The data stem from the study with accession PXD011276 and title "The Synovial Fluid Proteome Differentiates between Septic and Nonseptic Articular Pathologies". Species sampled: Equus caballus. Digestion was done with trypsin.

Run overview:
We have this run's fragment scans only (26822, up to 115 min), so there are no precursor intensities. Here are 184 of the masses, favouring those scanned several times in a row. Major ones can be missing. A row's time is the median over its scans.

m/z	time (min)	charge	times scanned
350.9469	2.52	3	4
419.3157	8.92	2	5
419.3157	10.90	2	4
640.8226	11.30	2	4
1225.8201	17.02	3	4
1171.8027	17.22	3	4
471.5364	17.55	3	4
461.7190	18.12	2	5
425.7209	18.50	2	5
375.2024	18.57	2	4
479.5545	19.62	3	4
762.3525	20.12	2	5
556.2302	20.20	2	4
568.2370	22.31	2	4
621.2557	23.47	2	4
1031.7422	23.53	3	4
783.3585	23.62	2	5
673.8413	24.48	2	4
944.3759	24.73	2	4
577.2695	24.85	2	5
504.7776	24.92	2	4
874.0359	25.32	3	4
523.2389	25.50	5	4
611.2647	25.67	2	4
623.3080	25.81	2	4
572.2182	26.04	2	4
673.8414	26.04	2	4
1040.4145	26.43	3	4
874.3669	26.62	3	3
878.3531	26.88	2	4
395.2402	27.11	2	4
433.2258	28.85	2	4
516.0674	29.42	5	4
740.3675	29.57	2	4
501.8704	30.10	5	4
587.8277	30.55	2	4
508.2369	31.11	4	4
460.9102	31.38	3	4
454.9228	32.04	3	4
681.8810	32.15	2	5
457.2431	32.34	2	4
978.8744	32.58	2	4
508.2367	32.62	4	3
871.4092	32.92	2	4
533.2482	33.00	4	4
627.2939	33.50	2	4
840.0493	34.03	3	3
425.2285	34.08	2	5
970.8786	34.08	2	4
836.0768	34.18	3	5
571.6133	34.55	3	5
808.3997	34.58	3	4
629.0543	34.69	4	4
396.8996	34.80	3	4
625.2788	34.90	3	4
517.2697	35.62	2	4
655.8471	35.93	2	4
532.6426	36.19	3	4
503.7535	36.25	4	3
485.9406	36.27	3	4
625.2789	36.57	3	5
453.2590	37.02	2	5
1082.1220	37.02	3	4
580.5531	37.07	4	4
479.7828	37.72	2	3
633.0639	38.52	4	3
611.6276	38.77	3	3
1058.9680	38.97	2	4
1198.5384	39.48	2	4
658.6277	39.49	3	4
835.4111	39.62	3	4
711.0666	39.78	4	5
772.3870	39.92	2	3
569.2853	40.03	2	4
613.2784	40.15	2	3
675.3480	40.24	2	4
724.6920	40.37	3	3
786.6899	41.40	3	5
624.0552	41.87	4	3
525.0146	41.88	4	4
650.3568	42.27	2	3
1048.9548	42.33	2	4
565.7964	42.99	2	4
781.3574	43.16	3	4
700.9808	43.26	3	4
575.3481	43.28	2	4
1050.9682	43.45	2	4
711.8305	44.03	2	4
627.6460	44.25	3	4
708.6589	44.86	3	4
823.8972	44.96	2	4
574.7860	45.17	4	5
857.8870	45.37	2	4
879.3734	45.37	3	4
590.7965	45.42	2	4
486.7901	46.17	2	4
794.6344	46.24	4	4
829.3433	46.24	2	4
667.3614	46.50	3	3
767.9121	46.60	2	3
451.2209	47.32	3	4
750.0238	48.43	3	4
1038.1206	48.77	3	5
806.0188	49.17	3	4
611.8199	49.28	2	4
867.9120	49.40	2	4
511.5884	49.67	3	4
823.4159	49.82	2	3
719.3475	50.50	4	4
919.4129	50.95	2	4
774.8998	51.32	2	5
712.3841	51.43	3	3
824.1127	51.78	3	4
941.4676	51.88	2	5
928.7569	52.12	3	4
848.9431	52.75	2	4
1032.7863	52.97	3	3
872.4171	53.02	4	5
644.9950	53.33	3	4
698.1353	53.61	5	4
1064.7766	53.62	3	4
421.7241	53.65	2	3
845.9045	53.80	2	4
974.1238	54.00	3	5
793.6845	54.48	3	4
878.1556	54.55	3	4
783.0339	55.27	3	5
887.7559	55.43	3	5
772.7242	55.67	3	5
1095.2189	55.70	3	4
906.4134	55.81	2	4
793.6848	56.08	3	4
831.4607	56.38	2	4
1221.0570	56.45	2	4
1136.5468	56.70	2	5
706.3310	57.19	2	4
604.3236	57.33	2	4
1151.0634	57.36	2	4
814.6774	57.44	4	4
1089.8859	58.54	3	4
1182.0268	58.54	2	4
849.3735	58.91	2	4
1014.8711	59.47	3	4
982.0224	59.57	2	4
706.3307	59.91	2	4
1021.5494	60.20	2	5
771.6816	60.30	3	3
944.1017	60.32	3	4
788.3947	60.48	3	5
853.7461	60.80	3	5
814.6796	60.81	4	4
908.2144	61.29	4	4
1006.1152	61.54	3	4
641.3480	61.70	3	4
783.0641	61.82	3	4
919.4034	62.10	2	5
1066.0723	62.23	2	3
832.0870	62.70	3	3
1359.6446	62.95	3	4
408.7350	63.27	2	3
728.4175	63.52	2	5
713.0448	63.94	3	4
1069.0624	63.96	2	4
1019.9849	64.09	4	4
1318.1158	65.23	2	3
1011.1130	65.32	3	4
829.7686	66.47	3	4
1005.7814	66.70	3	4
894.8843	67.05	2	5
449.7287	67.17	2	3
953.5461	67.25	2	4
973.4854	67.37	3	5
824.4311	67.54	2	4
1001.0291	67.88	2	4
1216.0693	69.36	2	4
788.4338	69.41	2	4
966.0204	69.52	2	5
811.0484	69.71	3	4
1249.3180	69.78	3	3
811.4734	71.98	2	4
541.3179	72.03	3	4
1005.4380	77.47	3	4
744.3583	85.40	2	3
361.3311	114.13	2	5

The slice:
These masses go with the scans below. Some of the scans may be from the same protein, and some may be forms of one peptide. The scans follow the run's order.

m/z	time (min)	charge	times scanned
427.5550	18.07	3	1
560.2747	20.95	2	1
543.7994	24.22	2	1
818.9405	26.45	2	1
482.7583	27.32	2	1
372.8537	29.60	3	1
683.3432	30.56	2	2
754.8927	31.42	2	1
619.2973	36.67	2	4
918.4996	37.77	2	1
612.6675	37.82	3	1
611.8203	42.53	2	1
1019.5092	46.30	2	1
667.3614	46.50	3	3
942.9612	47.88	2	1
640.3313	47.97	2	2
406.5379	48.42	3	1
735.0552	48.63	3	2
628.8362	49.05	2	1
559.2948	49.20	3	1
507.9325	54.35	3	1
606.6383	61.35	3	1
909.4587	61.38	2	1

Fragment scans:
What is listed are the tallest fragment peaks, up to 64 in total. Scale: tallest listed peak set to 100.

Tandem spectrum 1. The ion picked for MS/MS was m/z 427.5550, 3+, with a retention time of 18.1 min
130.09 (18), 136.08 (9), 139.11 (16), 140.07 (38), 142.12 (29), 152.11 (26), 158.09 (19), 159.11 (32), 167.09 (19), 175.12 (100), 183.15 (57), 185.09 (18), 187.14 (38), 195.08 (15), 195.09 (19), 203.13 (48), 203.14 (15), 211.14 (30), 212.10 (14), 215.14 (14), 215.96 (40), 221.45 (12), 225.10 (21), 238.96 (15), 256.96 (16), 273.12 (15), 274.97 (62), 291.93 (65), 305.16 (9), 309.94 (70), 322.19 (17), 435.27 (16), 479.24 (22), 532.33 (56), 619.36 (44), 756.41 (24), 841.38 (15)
Marked peaks: 158.09 = y1-NH3 | 175.12 = y1 | 212.10 = b2-H2O | 305.16 = y2-NH3 | 322.19 = y2 | 435.27 = y3 | 532.33 = y4 | 619.36 = y5 | 756.41 = y6
Ranked matches:
* QTTGHHSPLFR | secure
Source protein: Chitinase-3-like protein 1 (CHI3L1, A0A3Q2LG11)

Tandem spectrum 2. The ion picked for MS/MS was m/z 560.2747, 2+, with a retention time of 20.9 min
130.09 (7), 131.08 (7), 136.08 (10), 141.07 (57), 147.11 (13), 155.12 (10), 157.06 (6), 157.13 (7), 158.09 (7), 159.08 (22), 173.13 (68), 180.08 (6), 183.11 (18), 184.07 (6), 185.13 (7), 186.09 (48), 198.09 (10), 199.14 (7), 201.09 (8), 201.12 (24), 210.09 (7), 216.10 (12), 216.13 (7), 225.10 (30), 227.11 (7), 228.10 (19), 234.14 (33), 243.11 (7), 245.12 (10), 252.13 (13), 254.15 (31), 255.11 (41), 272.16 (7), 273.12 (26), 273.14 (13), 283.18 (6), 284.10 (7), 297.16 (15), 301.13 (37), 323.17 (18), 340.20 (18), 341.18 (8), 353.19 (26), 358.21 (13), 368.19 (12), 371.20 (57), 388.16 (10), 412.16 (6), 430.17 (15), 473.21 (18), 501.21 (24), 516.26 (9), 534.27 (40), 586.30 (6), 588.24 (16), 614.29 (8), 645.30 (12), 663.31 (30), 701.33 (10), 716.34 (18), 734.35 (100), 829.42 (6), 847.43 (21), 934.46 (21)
Marked peaks: 130.09 = y1-NH3 | 131.08 = AS-CO internal | 136.08 = imm(Y) | 141.07 = AS-H2O internal | 147.11 = y1 | 157.13 = LA-CO internal | 158.09 = a3 | 159.08 = AS internal | 173.13 = SL-CO internal | 183.11 = SL-H2O internal | 185.13 = LA internal | 186.09 = b3 | 198.09 = GAS-H2O internal | 201.09 = AE internal | 201.12 = SL internal | 216.10 = GAS internal | 216.13 = y2-H2O | 225.10 = HS internal | 234.14 = y2 | 245.12 = a4 | 254.15 = ASL-H2O internal | 255.11 = b4-H2O | 272.16 = ASL internal | 273.12 = b4 | 273.14 = YH-CO internal | 301.13 = YH internal | 353.19 = y3-H2O | 368.19 = b5-H2O | 371.20 = y3 | 388.16 = YHS internal | 412.16 = EYH-H2O internal | 430.17 = EYH internal | 501.21 = AEYH internal | 516.26 = y4-H2O | 534.27 = y4 | 645.30 = y5-H2O | 663.31 = y5 | 716.34 = y6-H2O | 734.35 = y6 | 829.42 = y7-H2O | 847.43 = y7 | 934.46 = y8
Ranked matches:
* GGASLAEYHSK | secure
Source protein: Apolipoprotein A-I (APOA1, A0A9L0RR06)

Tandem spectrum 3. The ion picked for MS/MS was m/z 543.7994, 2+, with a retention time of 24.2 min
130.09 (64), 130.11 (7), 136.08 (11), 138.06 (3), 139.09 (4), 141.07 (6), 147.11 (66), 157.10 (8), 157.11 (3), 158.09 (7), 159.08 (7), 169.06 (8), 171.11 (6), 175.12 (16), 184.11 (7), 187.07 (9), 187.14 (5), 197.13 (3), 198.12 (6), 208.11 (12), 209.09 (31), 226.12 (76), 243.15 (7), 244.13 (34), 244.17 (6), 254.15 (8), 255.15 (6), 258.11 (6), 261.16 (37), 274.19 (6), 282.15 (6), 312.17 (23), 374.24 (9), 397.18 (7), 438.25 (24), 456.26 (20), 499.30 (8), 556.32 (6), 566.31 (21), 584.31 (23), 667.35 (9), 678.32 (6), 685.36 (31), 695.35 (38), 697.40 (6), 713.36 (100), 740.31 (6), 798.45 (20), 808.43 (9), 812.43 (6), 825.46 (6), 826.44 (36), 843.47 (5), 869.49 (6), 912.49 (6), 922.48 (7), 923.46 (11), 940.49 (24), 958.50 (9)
Marked peaks: 130.09 = y1-NH3 | 147.11 = y1 | 159.08 = a2 | 169.06 = b2-H2O | 171.11 = GL internal | 187.07 = b2 | 243.15 = y2-H2O | 244.13 = y2-NH3 | 258.11 = QE internal | 261.16 = y2 | 282.15 = b3-H2O | 374.24 = y3 | 438.25 = b4-H2O | 456.26 = b4 | 556.32 = a5 | 566.31 = b5-H2O | 584.31 = b5 | 685.36 = a6 | 695.35 = b6-H2O | 713.36 = b6 | 798.45 = a7 | 808.43 = b7-H2O | 826.44 = b7 | 912.49 = a8 | 922.48 = b8-H2O | 923.46 = b8-NH3 | 940.49 = b8
Ranked matches:
* EGLRQELNK | secure
Source protein: Apolipoprotein A-I (APOA1, A0A9L0RR06)

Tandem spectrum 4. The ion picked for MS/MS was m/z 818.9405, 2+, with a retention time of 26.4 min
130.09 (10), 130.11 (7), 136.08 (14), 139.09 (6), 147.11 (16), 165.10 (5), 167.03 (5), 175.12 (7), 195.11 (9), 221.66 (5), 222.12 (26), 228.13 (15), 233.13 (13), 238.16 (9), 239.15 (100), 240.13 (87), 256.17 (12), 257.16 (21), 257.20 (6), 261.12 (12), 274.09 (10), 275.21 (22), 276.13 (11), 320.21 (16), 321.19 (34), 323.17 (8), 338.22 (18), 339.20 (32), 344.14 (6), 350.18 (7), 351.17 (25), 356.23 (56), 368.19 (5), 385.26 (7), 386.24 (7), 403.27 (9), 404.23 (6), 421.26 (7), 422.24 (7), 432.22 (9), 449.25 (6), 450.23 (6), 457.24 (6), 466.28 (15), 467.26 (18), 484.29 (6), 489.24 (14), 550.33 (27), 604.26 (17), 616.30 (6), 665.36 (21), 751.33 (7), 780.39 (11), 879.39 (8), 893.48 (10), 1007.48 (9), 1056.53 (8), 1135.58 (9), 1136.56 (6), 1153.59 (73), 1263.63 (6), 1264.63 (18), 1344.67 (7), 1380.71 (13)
Marked peaks: 130.09 = y1-NH3 | 136.08 = imm(Y) | 147.11 = y1 | 228.13 = VQ internal | 233.13 = PY-CO internal | 239.15 = b2-H2O | 240.13 = b2-NH3 | 257.16 = b2 | 257.20 = y2-H2O | 261.12 = PY internal | 275.21 = y2 | 276.13 = FQ internal | 338.22 = b3-H2O | 339.20 = b3-NH3 | 344.14 = LDD internal | 356.23 = b3 | 385.26 = y3-H2O | 386.24 = y3-NH3 | 403.27 = y3 | 404.23 = FQK internal | 466.28 = b4-H2O | 467.26 = b4-NH3 | 484.29 = b4 | 489.24 = PYLD internal | 550.33 = y4 | 604.26 = PYLDD internal | 665.36 = y5 | 751.33 = PYLDDF internal | 780.39 = y6 | 893.48 = y7 | 1056.53 = y8 | 1135.58 = y9-H2O | 1136.56 = y9-NH3 | 1153.59 = y9 | 1263.63 = y10-H2O | 1264.63 = y10-NH3 | 1380.71 = y11
Ranked matches:
* QKVQPYLDDFQKK | secure
Source protein: Apolipoprotein A-I (APOA1, A0A9L0RR06)

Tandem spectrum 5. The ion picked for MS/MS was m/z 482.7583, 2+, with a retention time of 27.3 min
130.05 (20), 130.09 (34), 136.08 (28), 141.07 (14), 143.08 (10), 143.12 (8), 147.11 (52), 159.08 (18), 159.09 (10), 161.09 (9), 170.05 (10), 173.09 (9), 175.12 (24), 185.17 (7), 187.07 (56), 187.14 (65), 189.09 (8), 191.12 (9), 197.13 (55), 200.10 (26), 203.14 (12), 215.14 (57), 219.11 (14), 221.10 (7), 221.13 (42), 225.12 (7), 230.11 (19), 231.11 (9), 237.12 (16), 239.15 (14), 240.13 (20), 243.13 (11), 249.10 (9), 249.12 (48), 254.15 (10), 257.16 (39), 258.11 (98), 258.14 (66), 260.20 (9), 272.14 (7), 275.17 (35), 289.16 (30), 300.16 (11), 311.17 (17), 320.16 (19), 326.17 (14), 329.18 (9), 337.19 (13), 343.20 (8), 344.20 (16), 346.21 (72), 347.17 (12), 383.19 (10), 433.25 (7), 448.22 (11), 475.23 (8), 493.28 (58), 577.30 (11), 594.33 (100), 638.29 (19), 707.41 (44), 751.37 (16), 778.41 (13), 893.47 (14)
Marked peaks: 130.09 = y1-NH3 | 147.11 = y1 | 230.11 = a3 | 257.16 = y2-H2O | 258.11 = b3 | 258.14 = y2-NH3 | 275.17 = y2 | 300.16 = GEI internal | 320.16 = TFA internal | 329.18 = y3-NH3 | 346.21 = y3 | 347.17 = FAQ internal | 433.25 = ITFA internal | 448.22 = TFAQ internal | 493.28 = y4 | 577.30 = y5-NH3 | 594.33 = y5 | 707.41 = y6 | 893.47 = y8
Ranked matches:
* AGEITFAQK | secure
Source protein: Transferrin receptor protein 1 (TFRC, Q2V905)

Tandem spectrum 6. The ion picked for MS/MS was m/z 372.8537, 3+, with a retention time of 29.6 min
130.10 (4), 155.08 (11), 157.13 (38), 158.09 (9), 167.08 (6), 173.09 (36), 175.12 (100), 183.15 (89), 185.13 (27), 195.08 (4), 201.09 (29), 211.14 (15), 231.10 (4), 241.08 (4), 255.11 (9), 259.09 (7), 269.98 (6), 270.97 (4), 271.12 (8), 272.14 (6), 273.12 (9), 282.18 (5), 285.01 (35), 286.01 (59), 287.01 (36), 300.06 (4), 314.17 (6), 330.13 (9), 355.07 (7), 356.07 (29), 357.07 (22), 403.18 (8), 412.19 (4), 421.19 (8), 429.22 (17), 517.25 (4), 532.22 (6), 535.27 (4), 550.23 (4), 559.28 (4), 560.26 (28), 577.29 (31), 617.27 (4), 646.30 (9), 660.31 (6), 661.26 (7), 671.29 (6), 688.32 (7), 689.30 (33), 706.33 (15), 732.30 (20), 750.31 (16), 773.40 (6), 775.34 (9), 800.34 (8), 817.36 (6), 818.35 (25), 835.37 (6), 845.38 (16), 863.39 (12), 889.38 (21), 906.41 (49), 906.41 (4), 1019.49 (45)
Marked peaks: 157.13 = LA-CO internal | 158.09 = y1-NH3 | 173.09 = AE-CO internal | 175.12 = y1 | 183.15 = a2 | 185.13 = LA internal | 201.09 = AE internal | 211.14 = b2 | 231.10 = EE-CO internal | 241.08 = EE-H2O internal | 259.09 = EE internal | 272.14 = y2-H2O | 273.12 = y2-NH3 | 282.18 = b3 | 314.17 = LAE internal | 330.13 = AEE internal | 403.18 = MRD internal | 429.22 = y3-NH3 | 532.22 = EMRD internal | 559.28 = y4-H2O | 560.26 = y4-NH3 | 577.29 = y4 | 688.32 = y5-H2O | 689.30 = y5-NH3 | 706.33 = y5 | 817.36 = y6-H2O | 818.35 = y6-NH3 | 835.37 = y6 | 889.38 = y7-NH3 | 906.41 = y7 | 1019.49 = y8
Ranked matches:
* PLAEEMRDR | secure
Source protein: Apolipoprotein A-I (APOA1, A0A9L0RR06)

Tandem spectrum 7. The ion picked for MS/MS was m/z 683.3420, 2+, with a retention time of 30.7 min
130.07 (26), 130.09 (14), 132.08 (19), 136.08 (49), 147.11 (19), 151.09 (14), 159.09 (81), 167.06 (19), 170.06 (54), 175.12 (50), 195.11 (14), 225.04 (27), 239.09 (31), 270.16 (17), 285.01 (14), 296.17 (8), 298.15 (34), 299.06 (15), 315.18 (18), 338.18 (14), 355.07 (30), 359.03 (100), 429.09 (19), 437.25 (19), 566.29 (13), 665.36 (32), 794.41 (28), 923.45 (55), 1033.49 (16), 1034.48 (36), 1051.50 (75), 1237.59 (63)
Marked peaks: 136.08 = imm(Y) | 159.09 = imm(W) | 175.12 = y1 | 298.15 = b2-NH3 | 315.18 = b2 | 338.18 = y2 | 437.25 = y3 | 566.29 = y4 | 665.36 = y5 | 794.41 = y6 | 923.45 = y7 | 1033.49 = y8-H2O | 1034.48 = y8-NH3 | 1051.50 = y8 | 1237.59 = y9
Ranked matches:
* KWQEEVEVYR | secure
Source protein: Apolipoprotein A-I (APOA1, A0A9L0RR06)

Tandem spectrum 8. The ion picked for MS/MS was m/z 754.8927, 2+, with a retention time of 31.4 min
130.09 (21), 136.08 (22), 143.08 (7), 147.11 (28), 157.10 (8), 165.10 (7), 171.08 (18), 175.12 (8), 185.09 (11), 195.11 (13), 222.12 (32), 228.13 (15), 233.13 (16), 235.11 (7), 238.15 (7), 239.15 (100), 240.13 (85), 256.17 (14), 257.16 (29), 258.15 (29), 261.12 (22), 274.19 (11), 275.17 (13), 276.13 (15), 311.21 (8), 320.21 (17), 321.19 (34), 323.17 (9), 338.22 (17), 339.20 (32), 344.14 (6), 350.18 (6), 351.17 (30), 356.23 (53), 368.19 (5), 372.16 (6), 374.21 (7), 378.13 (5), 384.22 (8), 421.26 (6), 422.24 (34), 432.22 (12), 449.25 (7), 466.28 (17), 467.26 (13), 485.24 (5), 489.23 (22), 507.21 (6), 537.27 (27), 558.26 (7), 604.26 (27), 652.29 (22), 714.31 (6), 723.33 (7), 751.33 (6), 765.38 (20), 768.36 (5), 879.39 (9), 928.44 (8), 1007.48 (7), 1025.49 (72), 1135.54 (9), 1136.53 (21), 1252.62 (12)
Against scan 4, this peptide measures about 128.10 Da lighter. Recurring here: scan 4's b2, b3 and y1. Shifted by that mass: that scan's y3 to 275.17 (y2 here), y4 to 422.24 (y3 here), y5 to 537.27 (y4 here), y6 to 652.29 (y5 here), y7 to 765.38 (y6 here).
Marked peaks: 130.09 = y1-NH3 | 136.08 = imm(Y) | 147.11 = y1 | 228.13 = VQ internal | 233.13 = PY-CO internal | 239.15 = b2-H2O | 240.13 = b2-NH3 | 257.16 = b2 | 258.15 = y2-NH3 | 261.12 = PY internal | 275.17 = y2 | 276.13 = FQ internal | 338.22 = b3-H2O | 339.20 = b3-NH3 | 356.23 = b3 | 374.21 = PYL internal | 378.13 = DDF internal | 422.24 = y3 | 466.28 = b4-H2O | 467.26 = b4-NH3 | 489.23 = PYLD internal | 507.21 = YLDD internal | 537.27 = y4 | 604.26 = PYLDD internal | 652.29 = y5 | 751.33 = PYLDDF internal | 765.38 = y6 | 928.44 = y7 | 1007.48 = y8-H2O | 1025.49 = y8 | 1135.54 = y9-H2O | 1136.53 = y9-NH3 | 1252.62 = y10
Ranked matches:
* QKVQPYLDDFQK | secure
Source protein: Apolipoprotein A-I (APOA1, A0A9L0RR06)

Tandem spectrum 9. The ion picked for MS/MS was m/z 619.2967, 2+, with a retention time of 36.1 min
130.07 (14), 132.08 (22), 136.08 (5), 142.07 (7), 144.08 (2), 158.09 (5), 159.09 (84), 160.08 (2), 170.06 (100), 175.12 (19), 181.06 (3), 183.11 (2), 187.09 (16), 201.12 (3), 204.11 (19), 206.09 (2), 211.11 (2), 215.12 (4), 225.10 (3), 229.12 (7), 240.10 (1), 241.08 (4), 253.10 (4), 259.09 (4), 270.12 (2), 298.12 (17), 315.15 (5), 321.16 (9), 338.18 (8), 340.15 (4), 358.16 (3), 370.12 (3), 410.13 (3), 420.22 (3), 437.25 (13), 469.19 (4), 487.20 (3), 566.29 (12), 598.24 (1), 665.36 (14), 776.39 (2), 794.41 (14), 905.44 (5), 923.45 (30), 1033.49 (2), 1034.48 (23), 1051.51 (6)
Relative to scan 7, this peptide measures about 128.09 Da lighter. Shared peaks include scan 7's y1, y2, y3, y4, y5, y6, y7 and y8.
Marked peaks: 136.08 = imm(Y) | 158.09 = y1-NH3 | 159.09 = imm(W) | 175.12 = y1 | 201.12 = EV-CO internal | 211.11 = EV-H2O internal | 229.12 = EV internal | 241.08 = EE-H2O internal | 259.09 = EE internal | 298.12 = b2-NH3 | 315.15 = b2 | 321.16 = y2-NH3 | 338.18 = y2 | 340.15 = EEV-H2O internal | 358.16 = EEV internal | 420.22 = y3-NH3 | 437.25 = y3 | 487.20 = EEVE internal | 566.29 = y4 | 665.36 = y5 | 776.39 = y6-H2O | 794.41 = y6 | 905.44 = y7-H2O | 923.45 = y7 | 1033.49 = y8-H2O | 1034.48 = y8-NH3 | 1051.51 = y8
Ranked matches:
* WQEEVEVYR | secure
Source protein: Apolipoprotein A-I (APOA1, A0A9L0RR06)

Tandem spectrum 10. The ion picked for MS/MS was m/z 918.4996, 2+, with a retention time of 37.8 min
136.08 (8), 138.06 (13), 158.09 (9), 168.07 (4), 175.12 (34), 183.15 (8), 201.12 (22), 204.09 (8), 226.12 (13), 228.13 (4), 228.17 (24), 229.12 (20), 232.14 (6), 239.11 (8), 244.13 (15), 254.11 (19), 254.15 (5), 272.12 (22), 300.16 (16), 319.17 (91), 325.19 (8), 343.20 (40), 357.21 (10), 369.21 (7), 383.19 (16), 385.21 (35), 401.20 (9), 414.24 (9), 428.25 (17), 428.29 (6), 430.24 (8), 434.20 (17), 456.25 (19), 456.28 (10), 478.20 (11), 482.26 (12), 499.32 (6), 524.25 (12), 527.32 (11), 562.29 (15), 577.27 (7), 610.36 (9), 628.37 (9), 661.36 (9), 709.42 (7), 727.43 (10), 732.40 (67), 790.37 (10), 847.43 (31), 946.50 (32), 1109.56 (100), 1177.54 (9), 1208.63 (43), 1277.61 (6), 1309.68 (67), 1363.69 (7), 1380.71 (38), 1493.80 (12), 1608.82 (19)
Marked peaks: 136.08 = imm(Y) | 158.09 = y1-NH3 | 175.12 = y1 | 201.12 = TV internal | 228.17 = b2 | 229.12 = DL internal | 232.14 = y2 | 244.13 = KD internal | 300.16 = DLA internal | 319.17 = y3 | 325.19 = b3-H2O | 343.20 = b3 | 357.21 = KDL internal | 385.21 = VDAV internal | 401.20 = DLAT internal | 414.24 = DAVK internal | 428.25 = KDLA internal | 428.29 = a4 | 434.20 = y4 | 456.28 = b4 | 499.32 = a5 | 527.32 = b5 | 562.29 = y5 | 610.36 = b6-H2O | 628.37 = b6 | 661.36 = y6 | 709.42 = b7-H2O | 727.43 = b7 | 732.40 = y7 | 847.43 = y8 | 946.50 = y9 | 1109.56 = y10 | 1208.63 = y11 | 1309.68 = y12 | 1363.69 = y13-NH3 | 1380.71 = y13 | 1493.80 = y14 | 1608.82 = y15
Ranked matches:
* VKDLATVYVDAVKDSGR | secure
Source protein: Apolipoprotein A-I (APOA1, A0A9L0RR06)

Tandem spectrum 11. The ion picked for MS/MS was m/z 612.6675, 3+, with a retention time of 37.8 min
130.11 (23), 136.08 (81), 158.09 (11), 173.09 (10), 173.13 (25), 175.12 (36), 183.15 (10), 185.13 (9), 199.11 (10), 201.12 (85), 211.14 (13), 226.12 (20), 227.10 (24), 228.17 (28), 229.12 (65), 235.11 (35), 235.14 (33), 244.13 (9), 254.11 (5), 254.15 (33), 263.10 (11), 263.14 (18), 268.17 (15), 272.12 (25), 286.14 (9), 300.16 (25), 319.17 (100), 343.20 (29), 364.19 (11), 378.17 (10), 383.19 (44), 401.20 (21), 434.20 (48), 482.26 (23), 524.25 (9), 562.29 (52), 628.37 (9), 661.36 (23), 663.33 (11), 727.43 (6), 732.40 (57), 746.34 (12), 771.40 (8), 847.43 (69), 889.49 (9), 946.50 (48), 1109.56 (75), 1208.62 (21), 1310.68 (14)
Same neutral mass as scan 10, in a different charge state and at about the same time. Recurring here: that scan's y4, y5, y6, y7, y8, y9, y10 and y11.
Marked peaks: 136.08 = imm(Y) | 158.09 = y1-NH3 | 173.09 = AT internal | 173.13 = TV-CO internal | 175.12 = y1 | 185.13 = LA internal | 201.12 = TV internal | 211.14 = b2-NH3 | 228.17 = b2 | 229.12 = DL internal | 235.14 = VY-CO internal | 244.13 = KD internal | 263.14 = VY internal | 286.14 = VDA internal | 300.16 = DLA internal | 319.17 = y3 | 343.20 = b3 | 364.19 = TVY internal | 378.17 = YVD internal | 401.20 = DLAT internal | 434.20 = y4 | 562.29 = y5 | 628.37 = b6 | 661.36 = y6 | 727.43 = b7 | 732.40 = y7 | 847.43 = y8 | 946.50 = y9 | 1109.56 = y10 | 1208.62 = y11
Ranked matches:
* VKDLATVYVDAVKDSGR | secure
Source protein: Apolipoprotein A-I (APOA1, A0A9L0RR06)

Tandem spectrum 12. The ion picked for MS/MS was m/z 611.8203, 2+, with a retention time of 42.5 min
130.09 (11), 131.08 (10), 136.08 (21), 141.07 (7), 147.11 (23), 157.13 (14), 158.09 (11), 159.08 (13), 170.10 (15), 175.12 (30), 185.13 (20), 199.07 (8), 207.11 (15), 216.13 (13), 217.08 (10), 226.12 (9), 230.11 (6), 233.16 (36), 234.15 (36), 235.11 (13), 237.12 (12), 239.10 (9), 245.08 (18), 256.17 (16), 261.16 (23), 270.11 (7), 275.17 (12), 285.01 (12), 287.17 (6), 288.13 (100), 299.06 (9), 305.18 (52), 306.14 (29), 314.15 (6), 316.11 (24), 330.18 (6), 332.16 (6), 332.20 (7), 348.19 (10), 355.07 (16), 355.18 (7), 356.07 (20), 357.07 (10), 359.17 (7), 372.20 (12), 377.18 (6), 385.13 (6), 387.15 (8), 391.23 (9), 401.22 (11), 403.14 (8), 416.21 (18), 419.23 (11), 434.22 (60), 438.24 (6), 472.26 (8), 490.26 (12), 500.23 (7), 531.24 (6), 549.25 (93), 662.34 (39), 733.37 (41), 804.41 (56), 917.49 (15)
Marked peaks: 130.09 = y1-NH3 | 131.08 = a2 | 141.07 = b2-H2O | 147.11 = y1 | 157.13 = LA-CO internal | 159.08 = b2 | 185.13 = LA internal | 207.11 = SF-CO internal | 216.13 = y2-H2O | 217.08 = DE-CO internal | 233.16 = FL-CO internal | 234.15 = y2 | 235.11 = SF internal | 245.08 = DE internal | 256.17 = LAA internal | 261.16 = FL internal | 287.17 = y3-H2O | 288.13 = b3-H2O | 305.18 = y3 | 306.14 = b3 | 316.11 = DEA internal | 330.18 = SFL-H2O internal | 332.20 = FLA internal | 348.19 = SFL internal | 391.23 = a4 | 401.22 = b4-H2O | 403.14 = DEAS internal | 416.21 = y4-H2O | 419.23 = b4 | 434.22 = y4 | 472.26 = b5-H2O | 490.26 = b5 | 531.24 = y5-H2O | 549.25 = y5 | 662.34 = y6 | 733.37 = y7 | 804.41 = y8 | 917.49 = y9
Ranked matches:
* ASFLAAIDEASK | secure
Source protein: Apolipoprotein A-I (APOA1, A0A9L0RR06)

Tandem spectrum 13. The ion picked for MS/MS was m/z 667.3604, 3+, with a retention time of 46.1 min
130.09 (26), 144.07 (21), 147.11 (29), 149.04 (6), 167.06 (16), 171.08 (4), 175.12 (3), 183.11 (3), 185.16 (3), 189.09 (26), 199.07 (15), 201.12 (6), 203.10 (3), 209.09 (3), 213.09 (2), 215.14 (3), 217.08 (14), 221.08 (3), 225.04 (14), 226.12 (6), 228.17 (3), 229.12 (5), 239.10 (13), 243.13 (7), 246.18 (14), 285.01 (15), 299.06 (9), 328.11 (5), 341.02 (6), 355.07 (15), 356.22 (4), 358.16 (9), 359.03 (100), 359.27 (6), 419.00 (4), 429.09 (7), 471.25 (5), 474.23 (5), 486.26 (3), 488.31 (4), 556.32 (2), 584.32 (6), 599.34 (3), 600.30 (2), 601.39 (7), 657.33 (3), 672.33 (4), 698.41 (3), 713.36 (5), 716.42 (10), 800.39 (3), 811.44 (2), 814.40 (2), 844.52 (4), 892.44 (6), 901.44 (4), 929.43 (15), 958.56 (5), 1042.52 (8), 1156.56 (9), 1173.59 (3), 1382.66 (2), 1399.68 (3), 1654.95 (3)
Marked peaks: 130.09 = y1-NH3 | 147.11 = y1 | 189.09 = a2 | 199.07 = b2-H2O | 217.08 = b2 | 228.17 = y2-H2O | 246.18 = y2 | 328.11 = b3-H2O | 356.22 = LEL internal | 358.16 = DLE internal | 359.27 = y3 | 471.25 = DLEL internal | 486.26 = KDLE internal | 488.31 = y4 | 601.39 = y5 | 672.33 = b6 | 698.41 = y6-H2O | 716.42 = y6 | 800.39 = b7 | 844.52 = y7 | 901.44 = a8 | 929.43 = b8 | 958.56 = y8 | 1042.52 = b9 | 1156.56 = b10 | 1382.66 = b12-NH3 | 1399.68 = b12 | 1654.95 = y14
Ranked matches:
* DTEGLRQELNKDLELVK | secure
Source protein: Apolipoprotein A-I (APOA1, A0A9L0RR06)

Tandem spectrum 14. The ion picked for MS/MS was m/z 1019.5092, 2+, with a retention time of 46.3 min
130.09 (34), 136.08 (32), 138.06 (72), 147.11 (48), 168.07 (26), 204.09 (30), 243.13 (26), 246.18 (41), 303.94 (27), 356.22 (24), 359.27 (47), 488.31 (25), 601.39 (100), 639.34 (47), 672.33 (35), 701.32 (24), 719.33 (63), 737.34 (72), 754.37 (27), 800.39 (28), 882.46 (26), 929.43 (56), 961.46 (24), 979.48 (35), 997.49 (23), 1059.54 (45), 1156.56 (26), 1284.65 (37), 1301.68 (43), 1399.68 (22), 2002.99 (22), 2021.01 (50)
Compared with scan 13, the neutral mass is about 37.94 Da heavier. The peaks in common include scan 13's b7, b8, b10, y1, y2, y3, y4 and y5. Moved by the same mass: that scan's y6 to 754.37, y7 to 882.46.
Marked peaks: 130.09 = y1-NH3 | 147.11 = y1 | 243.13 = EL internal | 246.18 = y2 | 356.22 = LEL internal | 359.27 = y3 | 488.31 = y4 | 601.39 = y5 | 672.33 = b6 | 719.33 = b12 2+ | 737.34 = y6-NH3 | 754.37 = y6 | 800.39 = b7 | 882.46 = y7 | 929.43 = b8 | 979.48 = y8-NH3 | 1156.56 = b10 | 1284.65 = b11
Ranked matches:
* DTEGLRQELNKDLELVK plus a calcium ion in place of two protons (+37.947 Da), site not determined | probable
Source protein: Apolipoprotein A-I (APOA1, A0A9L0RR06)

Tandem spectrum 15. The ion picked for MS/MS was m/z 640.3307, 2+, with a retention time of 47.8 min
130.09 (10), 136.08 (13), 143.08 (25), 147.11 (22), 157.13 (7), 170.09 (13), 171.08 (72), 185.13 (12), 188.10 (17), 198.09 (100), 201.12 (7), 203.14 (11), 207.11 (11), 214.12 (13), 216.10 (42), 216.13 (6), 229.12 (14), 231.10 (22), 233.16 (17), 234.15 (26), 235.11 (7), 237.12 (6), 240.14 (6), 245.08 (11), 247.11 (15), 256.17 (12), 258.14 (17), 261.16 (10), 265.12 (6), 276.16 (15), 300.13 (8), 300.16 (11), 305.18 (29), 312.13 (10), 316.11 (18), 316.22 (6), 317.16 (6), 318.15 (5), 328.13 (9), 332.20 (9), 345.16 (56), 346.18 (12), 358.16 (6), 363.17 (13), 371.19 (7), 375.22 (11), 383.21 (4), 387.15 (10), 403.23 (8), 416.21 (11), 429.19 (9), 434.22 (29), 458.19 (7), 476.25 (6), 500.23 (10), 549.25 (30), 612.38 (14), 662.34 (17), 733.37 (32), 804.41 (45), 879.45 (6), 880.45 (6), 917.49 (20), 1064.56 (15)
Compared with scan 12, the neutral mass is about 57.02 Da heavier. Recurring here: that scan's y2, y3, y4, y5, y6, y7, y8 and y9. Shifted by that mass: that scan's b2 to 216.10, b3 to 363.17, b4 to 476.25.
Marked peaks: 130.09 = y1-NH3 | 143.08 = AA internal | 147.11 = y1 | 157.13 = LA-CO internal | 185.13 = LA internal | 188.10 = a2 | 198.09 = b2-H2O | 201.12 = ID-CO internal | 207.11 = SF-CO internal | 216.10 = b2 | 216.13 = y2-H2O | 229.12 = ID internal | 233.16 = FL-CO internal | 234.15 = y2 | 235.11 = SF internal | 245.08 = DE internal | 256.17 = LAA internal | 261.16 = FL internal | 300.16 = AID internal | 305.18 = y3 | 316.11 = DEA internal | 332.20 = FLA internal | 345.16 = b3-H2O | 363.17 = b3 | 371.19 = AAID internal | 403.23 = FLAA internal | 416.21 = y4-H2O | 434.22 = y4 | 476.25 = b4 | 549.25 = y5 | 662.34 = y6 | 733.37 = y7 | 804.41 = y8 | 917.49 = y9 | 1064.56 = y10
Ranked matches:
* (cam)-ASFLAAIDEASK | favoured
Source protein: Apolipoprotein A-I (APOA1, A0A9L0RR06), if the peptide is right

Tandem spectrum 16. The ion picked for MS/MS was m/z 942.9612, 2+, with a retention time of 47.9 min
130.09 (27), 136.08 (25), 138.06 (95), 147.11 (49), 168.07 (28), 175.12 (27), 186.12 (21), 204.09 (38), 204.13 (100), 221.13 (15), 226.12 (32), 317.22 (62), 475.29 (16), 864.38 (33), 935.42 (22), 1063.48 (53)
Marked peaks: 130.09 = y1-NH3 | 136.08 = imm(Y) | 147.11 = y1 | 186.12 = y2-H2O | 204.13 = y2 | 317.22 = y3 | 475.29 = y5 | 864.38 = b7 | 935.42 = b8 | 1063.48 = b9
Ranked matches:
* (cam)-DSGREYVAQFEASALGK | outside chance
Source protein: Apolipoprotein A-I (APOA1, A0A9L0RR06), if the peptide is right

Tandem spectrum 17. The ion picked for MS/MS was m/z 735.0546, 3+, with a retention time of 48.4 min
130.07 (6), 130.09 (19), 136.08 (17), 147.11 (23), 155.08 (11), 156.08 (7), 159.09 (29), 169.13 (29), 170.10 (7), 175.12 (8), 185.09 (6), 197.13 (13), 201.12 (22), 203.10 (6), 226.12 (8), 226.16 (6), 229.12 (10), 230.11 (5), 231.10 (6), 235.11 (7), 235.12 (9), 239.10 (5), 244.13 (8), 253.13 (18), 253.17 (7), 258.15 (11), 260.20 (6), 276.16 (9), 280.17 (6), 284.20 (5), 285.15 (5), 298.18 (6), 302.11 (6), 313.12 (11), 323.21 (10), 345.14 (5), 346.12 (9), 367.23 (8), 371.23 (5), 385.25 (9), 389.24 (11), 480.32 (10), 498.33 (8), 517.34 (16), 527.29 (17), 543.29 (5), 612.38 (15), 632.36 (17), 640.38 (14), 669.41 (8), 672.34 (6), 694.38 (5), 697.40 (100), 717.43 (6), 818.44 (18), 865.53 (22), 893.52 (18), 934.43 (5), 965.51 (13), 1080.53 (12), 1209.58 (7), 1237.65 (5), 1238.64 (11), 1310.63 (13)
Marked peaks: 130.09 = y1-NH3 | 147.11 = y1 | 155.08 = GP internal | 159.09 = imm(W) | 169.13 = PV-CO internal | 197.13 = PV internal | 201.12 = VT internal | 203.10 = TQ(deam)-CO internal | 231.10 = TQ(deam) internal | 244.13 = DK internal | 253.17 = b2-NH3 | 258.15 = y2-H2O | 276.16 = y2 | 280.17 = PVT-H2O internal | 298.18 = PVT internal | 302.11 = WD internal | 346.12 = TQ(deam)D internal | 367.23 = LGPV internal | 371.23 = y3-H2O | 389.24 = y3 | 517.34 = y4 | 527.29 = b4 | 543.29 = WDKL internal | 612.38 = a5 | 632.36 = y5 | 640.38 = b5 | 669.41 = a6 | 697.40 = b6 | 818.44 = y6 | 865.53 = a8 | 893.52 = b8 | 965.51 = y7 | 1080.53 = y8 | 1209.58 = y9 | 1238.64 = b11 | 1310.63 = y10
Ranked matches:
* LREQLGPVTQ(deam)DFWDKLEK | secure
Source protein: Apolipoprotein A-I (APOA1, A0A9L0RR06)

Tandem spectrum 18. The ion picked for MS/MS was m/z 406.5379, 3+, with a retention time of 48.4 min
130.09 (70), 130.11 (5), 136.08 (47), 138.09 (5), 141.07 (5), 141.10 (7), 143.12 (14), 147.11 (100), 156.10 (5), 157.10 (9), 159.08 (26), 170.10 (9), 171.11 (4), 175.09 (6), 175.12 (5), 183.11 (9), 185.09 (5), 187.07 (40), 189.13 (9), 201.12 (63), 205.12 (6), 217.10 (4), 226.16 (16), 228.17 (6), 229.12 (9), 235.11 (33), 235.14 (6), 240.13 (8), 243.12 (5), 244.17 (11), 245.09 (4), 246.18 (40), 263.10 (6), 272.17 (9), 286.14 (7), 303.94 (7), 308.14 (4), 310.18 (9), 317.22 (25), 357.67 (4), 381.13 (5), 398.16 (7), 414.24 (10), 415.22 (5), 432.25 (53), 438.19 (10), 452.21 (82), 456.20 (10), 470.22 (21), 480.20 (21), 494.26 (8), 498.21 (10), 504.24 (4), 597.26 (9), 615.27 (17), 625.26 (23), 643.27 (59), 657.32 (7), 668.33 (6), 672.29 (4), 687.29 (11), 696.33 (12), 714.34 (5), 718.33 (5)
Marked peaks: 130.09 = y1-NH3 | 136.08 = imm(Y) | 147.11 = y1 | 201.12 = a2 | 228.17 = y2-H2O | 229.12 = b2 | 246.18 = y2 | 317.22 = y3 | 438.19 = y4-H2O | 456.20 = y4 | 718.33 = y6
Ranked matches:
* DLATVYVDAVK with an aluminium ion in place of three protons (+23.958 Da) (unlocalised) | probable
Source protein: Apolipoprotein A-I (APOA1, A0A9L0RR06)

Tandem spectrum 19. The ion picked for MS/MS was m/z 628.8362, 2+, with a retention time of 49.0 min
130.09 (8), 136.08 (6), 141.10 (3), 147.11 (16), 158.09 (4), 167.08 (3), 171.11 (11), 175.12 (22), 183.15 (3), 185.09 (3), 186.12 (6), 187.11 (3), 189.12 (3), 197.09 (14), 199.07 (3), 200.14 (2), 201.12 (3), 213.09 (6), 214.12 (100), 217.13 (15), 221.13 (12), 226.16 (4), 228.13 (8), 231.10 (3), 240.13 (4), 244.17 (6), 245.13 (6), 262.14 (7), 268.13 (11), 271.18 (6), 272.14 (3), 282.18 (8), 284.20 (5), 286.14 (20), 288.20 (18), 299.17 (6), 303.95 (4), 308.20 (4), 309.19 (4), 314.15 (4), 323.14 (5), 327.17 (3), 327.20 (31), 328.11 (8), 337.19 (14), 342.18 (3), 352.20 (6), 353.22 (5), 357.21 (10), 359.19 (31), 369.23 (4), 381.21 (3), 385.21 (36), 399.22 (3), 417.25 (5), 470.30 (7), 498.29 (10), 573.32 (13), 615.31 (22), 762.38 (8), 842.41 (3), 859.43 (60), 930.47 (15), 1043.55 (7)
Marked peaks: 158.09 = y1-NH3 | 175.12 = y1 | 186.12 = a2 | 197.09 = b2-NH3 | 199.07 = S(-h2o)E internal | 200.14 = NL-CO internal | 214.12 = b2 | 217.13 = PF-CO internal | 228.13 = NL internal | 245.13 = PF internal | 271.18 = y2-NH3 | 282.18 = LAP internal | 288.20 = y2 | 299.17 = NLA internal | 309.19 = b3-H2O | 314.15 = PFS(-h2o) internal | 327.20 = b3 | 328.11 = S(-h2o)EE internal | 381.21 = b4-NH3 | 417.25 = y3 | 615.31 = y5 | 762.38 = y6 | 842.41 = y7-NH3 | 859.43 = y7 | 930.47 = y8 | 1043.55 = y9
Ranked matches:
* VNLAPFS(-h2o)EELR | uncertain
* VNLAPFSE(-h2o)ELR | uncertain
Source protein: Apolipoprotein A-I (APOA1, A0A9L0RR06)

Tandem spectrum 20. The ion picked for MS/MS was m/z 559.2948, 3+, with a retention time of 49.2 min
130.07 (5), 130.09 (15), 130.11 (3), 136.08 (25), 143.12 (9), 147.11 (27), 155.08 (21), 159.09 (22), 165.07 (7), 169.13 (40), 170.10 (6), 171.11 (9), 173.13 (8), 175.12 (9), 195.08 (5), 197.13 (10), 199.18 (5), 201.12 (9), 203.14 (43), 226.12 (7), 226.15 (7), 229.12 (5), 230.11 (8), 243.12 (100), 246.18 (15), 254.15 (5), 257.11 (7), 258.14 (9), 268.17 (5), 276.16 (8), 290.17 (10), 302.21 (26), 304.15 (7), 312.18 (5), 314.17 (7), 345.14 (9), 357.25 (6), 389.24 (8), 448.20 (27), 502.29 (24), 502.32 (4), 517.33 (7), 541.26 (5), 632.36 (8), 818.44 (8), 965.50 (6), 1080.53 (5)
Against scan 17, the neutral mass is about 527.28 Da lighter. Recurring here: scan 17's y1, y2, y3, y4, y5, y6, y7 and y8.
Marked peaks: 130.07 = y2-NH3 2+ | 130.09 = y1-NH3 | 143.12 = a2 | 147.11 = y1 | 159.09 = imm(W) | 171.11 = b2 | 254.15 = GPV internal | 258.14 = y2-H2O | 268.17 = b3 | 276.16 = y2 | 345.14 = TQD internal | 389.24 = y3 | 517.33 = y4 | 541.26 = PVTQD internal | 632.36 = y5 | 818.44 = y6 | 965.50 = y7 | 1080.53 = y8
Ranked matches:
* LGPVTQDFWDKLEK | secure
Source protein: Apolipoprotein A-I (APOA1, A0A9L0RR06)

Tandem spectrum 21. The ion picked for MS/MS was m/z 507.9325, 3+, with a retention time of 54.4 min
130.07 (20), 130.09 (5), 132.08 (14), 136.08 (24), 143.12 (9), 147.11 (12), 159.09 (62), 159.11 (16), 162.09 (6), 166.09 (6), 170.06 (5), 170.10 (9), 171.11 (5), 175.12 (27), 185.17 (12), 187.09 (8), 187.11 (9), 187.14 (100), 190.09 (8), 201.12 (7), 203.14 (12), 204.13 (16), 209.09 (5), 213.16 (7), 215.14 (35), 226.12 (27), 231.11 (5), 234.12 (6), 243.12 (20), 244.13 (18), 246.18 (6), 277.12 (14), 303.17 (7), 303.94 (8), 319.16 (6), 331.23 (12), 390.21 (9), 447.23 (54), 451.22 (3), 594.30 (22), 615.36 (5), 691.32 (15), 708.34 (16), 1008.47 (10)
Marked peaks: 159.09 = imm(W) | 159.11 = SV-CO internal | 175.12 = y1 | 187.11 = SV internal | 187.14 = a2 | 201.12 = LS internal | 215.14 = b2 | 226.12 = SVG-H2O internal | 244.13 = SVG internal | 303.17 = y2 | 390.21 = y3 | 447.23 = y4 | 594.30 = y5 | 691.32 = y6-NH3 | 708.34 = y6 | 1008.47 = y9
Ranked matches:
* TLLSVGGWNFGSQR | secure
Source protein: Chitinase-3-like protein 1 (CHI3L1, A0A3Q2LG11)

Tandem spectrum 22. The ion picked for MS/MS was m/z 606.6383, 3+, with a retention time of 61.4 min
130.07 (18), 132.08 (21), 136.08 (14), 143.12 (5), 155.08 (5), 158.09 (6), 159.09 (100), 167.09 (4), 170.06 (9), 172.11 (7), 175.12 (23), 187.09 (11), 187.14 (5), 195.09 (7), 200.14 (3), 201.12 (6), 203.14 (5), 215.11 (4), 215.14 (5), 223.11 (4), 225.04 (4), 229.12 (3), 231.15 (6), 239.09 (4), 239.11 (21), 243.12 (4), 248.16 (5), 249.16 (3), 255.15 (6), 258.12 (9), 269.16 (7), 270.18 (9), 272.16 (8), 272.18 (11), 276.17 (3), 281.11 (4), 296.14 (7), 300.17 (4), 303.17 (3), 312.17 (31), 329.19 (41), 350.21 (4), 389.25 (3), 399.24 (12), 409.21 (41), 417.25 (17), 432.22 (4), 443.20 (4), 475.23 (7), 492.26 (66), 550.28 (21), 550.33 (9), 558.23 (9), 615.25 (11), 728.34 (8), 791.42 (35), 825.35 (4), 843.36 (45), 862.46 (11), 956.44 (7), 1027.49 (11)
Marked peaks: 136.08 = imm(Y) | 155.08 = PG internal | 158.09 = y1-NH3 | 159.09 = imm(W) | 167.09 = HG-CO internal | 175.12 = y1 | 195.09 = HG internal | 201.12 = LD-CO internal | 215.11 = y2-NH3 | 229.12 = LD internal | 239.11 = b2 | 258.12 = AW internal | 272.18 = WL-CO internal | 296.14 = b3 | 300.17 = WL internal | 303.17 = y5 2+ | 312.17 = y3-NH3 | 329.19 = y3 | 443.20 = b4 | 475.23 = y4-NH3 | 492.26 = y4 | 558.23 = b5 | 615.25 = b6 | 728.34 = b7 | 791.42 = y6 | 825.35 = b8-H2O | 843.36 = b8 | 862.46 = y7 | 956.44 = b9 | 1027.49 = b10
Ranked matches:
* THGFDGLDLAWLYPGR | secure
Source protein: Chitinase-3-like protein 1 (CHI3L1, A0A3Q2LG11)

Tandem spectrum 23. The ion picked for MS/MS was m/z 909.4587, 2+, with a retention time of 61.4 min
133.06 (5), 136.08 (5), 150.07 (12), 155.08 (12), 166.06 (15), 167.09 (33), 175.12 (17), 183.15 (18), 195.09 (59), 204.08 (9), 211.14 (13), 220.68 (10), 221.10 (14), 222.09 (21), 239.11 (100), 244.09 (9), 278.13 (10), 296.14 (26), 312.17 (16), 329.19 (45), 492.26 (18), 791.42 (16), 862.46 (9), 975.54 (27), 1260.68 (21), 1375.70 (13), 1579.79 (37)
Same neutral mass as scan 22, in a different charge state and at about the same time. Recurring here: scan 22's b2, b3, y1, y3, y4, y6 and y7.
Marked peaks: 136.08 = imm(Y) | 155.08 = PG internal | 167.09 = HG-CO internal | 175.12 = y1 | 195.09 = HG internal | 221.10 = b2-H2O | 239.11 = b2 | 278.13 = b3-H2O | 296.14 = b3 | 312.17 = y3-NH3 | 329.19 = y3 | 492.26 = y4 | 791.42 = y6 | 862.46 = y7 | 975.54 = y8 | 1260.68 = y11 | 1375.70 = y12 | 1579.79 = y14
Ranked matches:
* THGFDGLDLAWLYPGR | probable
Source protein: Chitinase-3-like protein 1 (CHI3L1, A0A3Q2LG11)

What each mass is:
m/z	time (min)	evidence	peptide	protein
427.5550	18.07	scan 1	QTTGHHSPLFR	CHI3L1
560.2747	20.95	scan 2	GGASLAEYHSK	APOA1
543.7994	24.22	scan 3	EGLRQELNK	APOA1
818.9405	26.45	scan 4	QKVQPYLDDFQKK	APOA1
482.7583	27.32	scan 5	AGEITFAQK	TFRC
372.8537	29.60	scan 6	PLAEEMRDR	APOA1
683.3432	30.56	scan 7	KWQEEVEVYR	APOA1
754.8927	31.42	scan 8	QKVQPYLDDFQK	APOA1
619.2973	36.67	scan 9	WQEEVEVYR	APOA1
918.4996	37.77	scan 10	VKDLATVYVDAVKDSGR	APOA1
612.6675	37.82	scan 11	VKDLATVYVDAVKDSGR	APOA1
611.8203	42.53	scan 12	ASFLAAIDEASK	APOA1
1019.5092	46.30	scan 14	DTEGLRQELNKDLELVK with a calcium ion in place of two protons (+37.947 Da); the site is not settled	APOA1
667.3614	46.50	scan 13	DTEGLRQELNKDLELVK	APOA1
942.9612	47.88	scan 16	(cam)-DSGREYVAQFEASALGK (only a guess)	APOA1, if the peptide is right
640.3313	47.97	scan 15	(cam)-ASFLAAIDEASK (uncertain)	APOA1, if the peptide is right
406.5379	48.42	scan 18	DLATVYVDAVK + an aluminium ion in place of three protons (+23.958 Da) (site open)	APOA1
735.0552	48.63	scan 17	LREQLGPVTQ(deam)DFWDKLEK	APOA1
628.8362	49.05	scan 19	VNLAPFS(-h2o)EELR (site uncertain)	APOA1
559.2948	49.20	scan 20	LGPVTQDFWDKLEK	APOA1
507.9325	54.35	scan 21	TLLSVGGWNFGSQR	CHI3L1
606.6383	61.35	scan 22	THGFDGLDLAWLYPGR	CHI3L1
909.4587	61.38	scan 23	THGFDGLDLAWLYPGR	CHI3L1

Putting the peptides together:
- Scans 1, 21, 22 and 23: 3 peptides of Chitinase-3-like protein 1 (CHI3L1, A0A3Q2LG11). These scans cover residues 96-109, 133-148 and 218-228 of its 387 residues.
- Scans 2, 3, 4, 6, 7, 8, 9, 10, 11, 12, 13, 14, 17, 18, 19 and 20: 14 peptides of Apolipoprotein A-I (APOA1, A0A9L0RR06). These scans cover residues 34-50, 83-139, 151-159, 169-179, 193-203 and 235-246 of its 251 residues. Scans 15 and 16 may belong here too.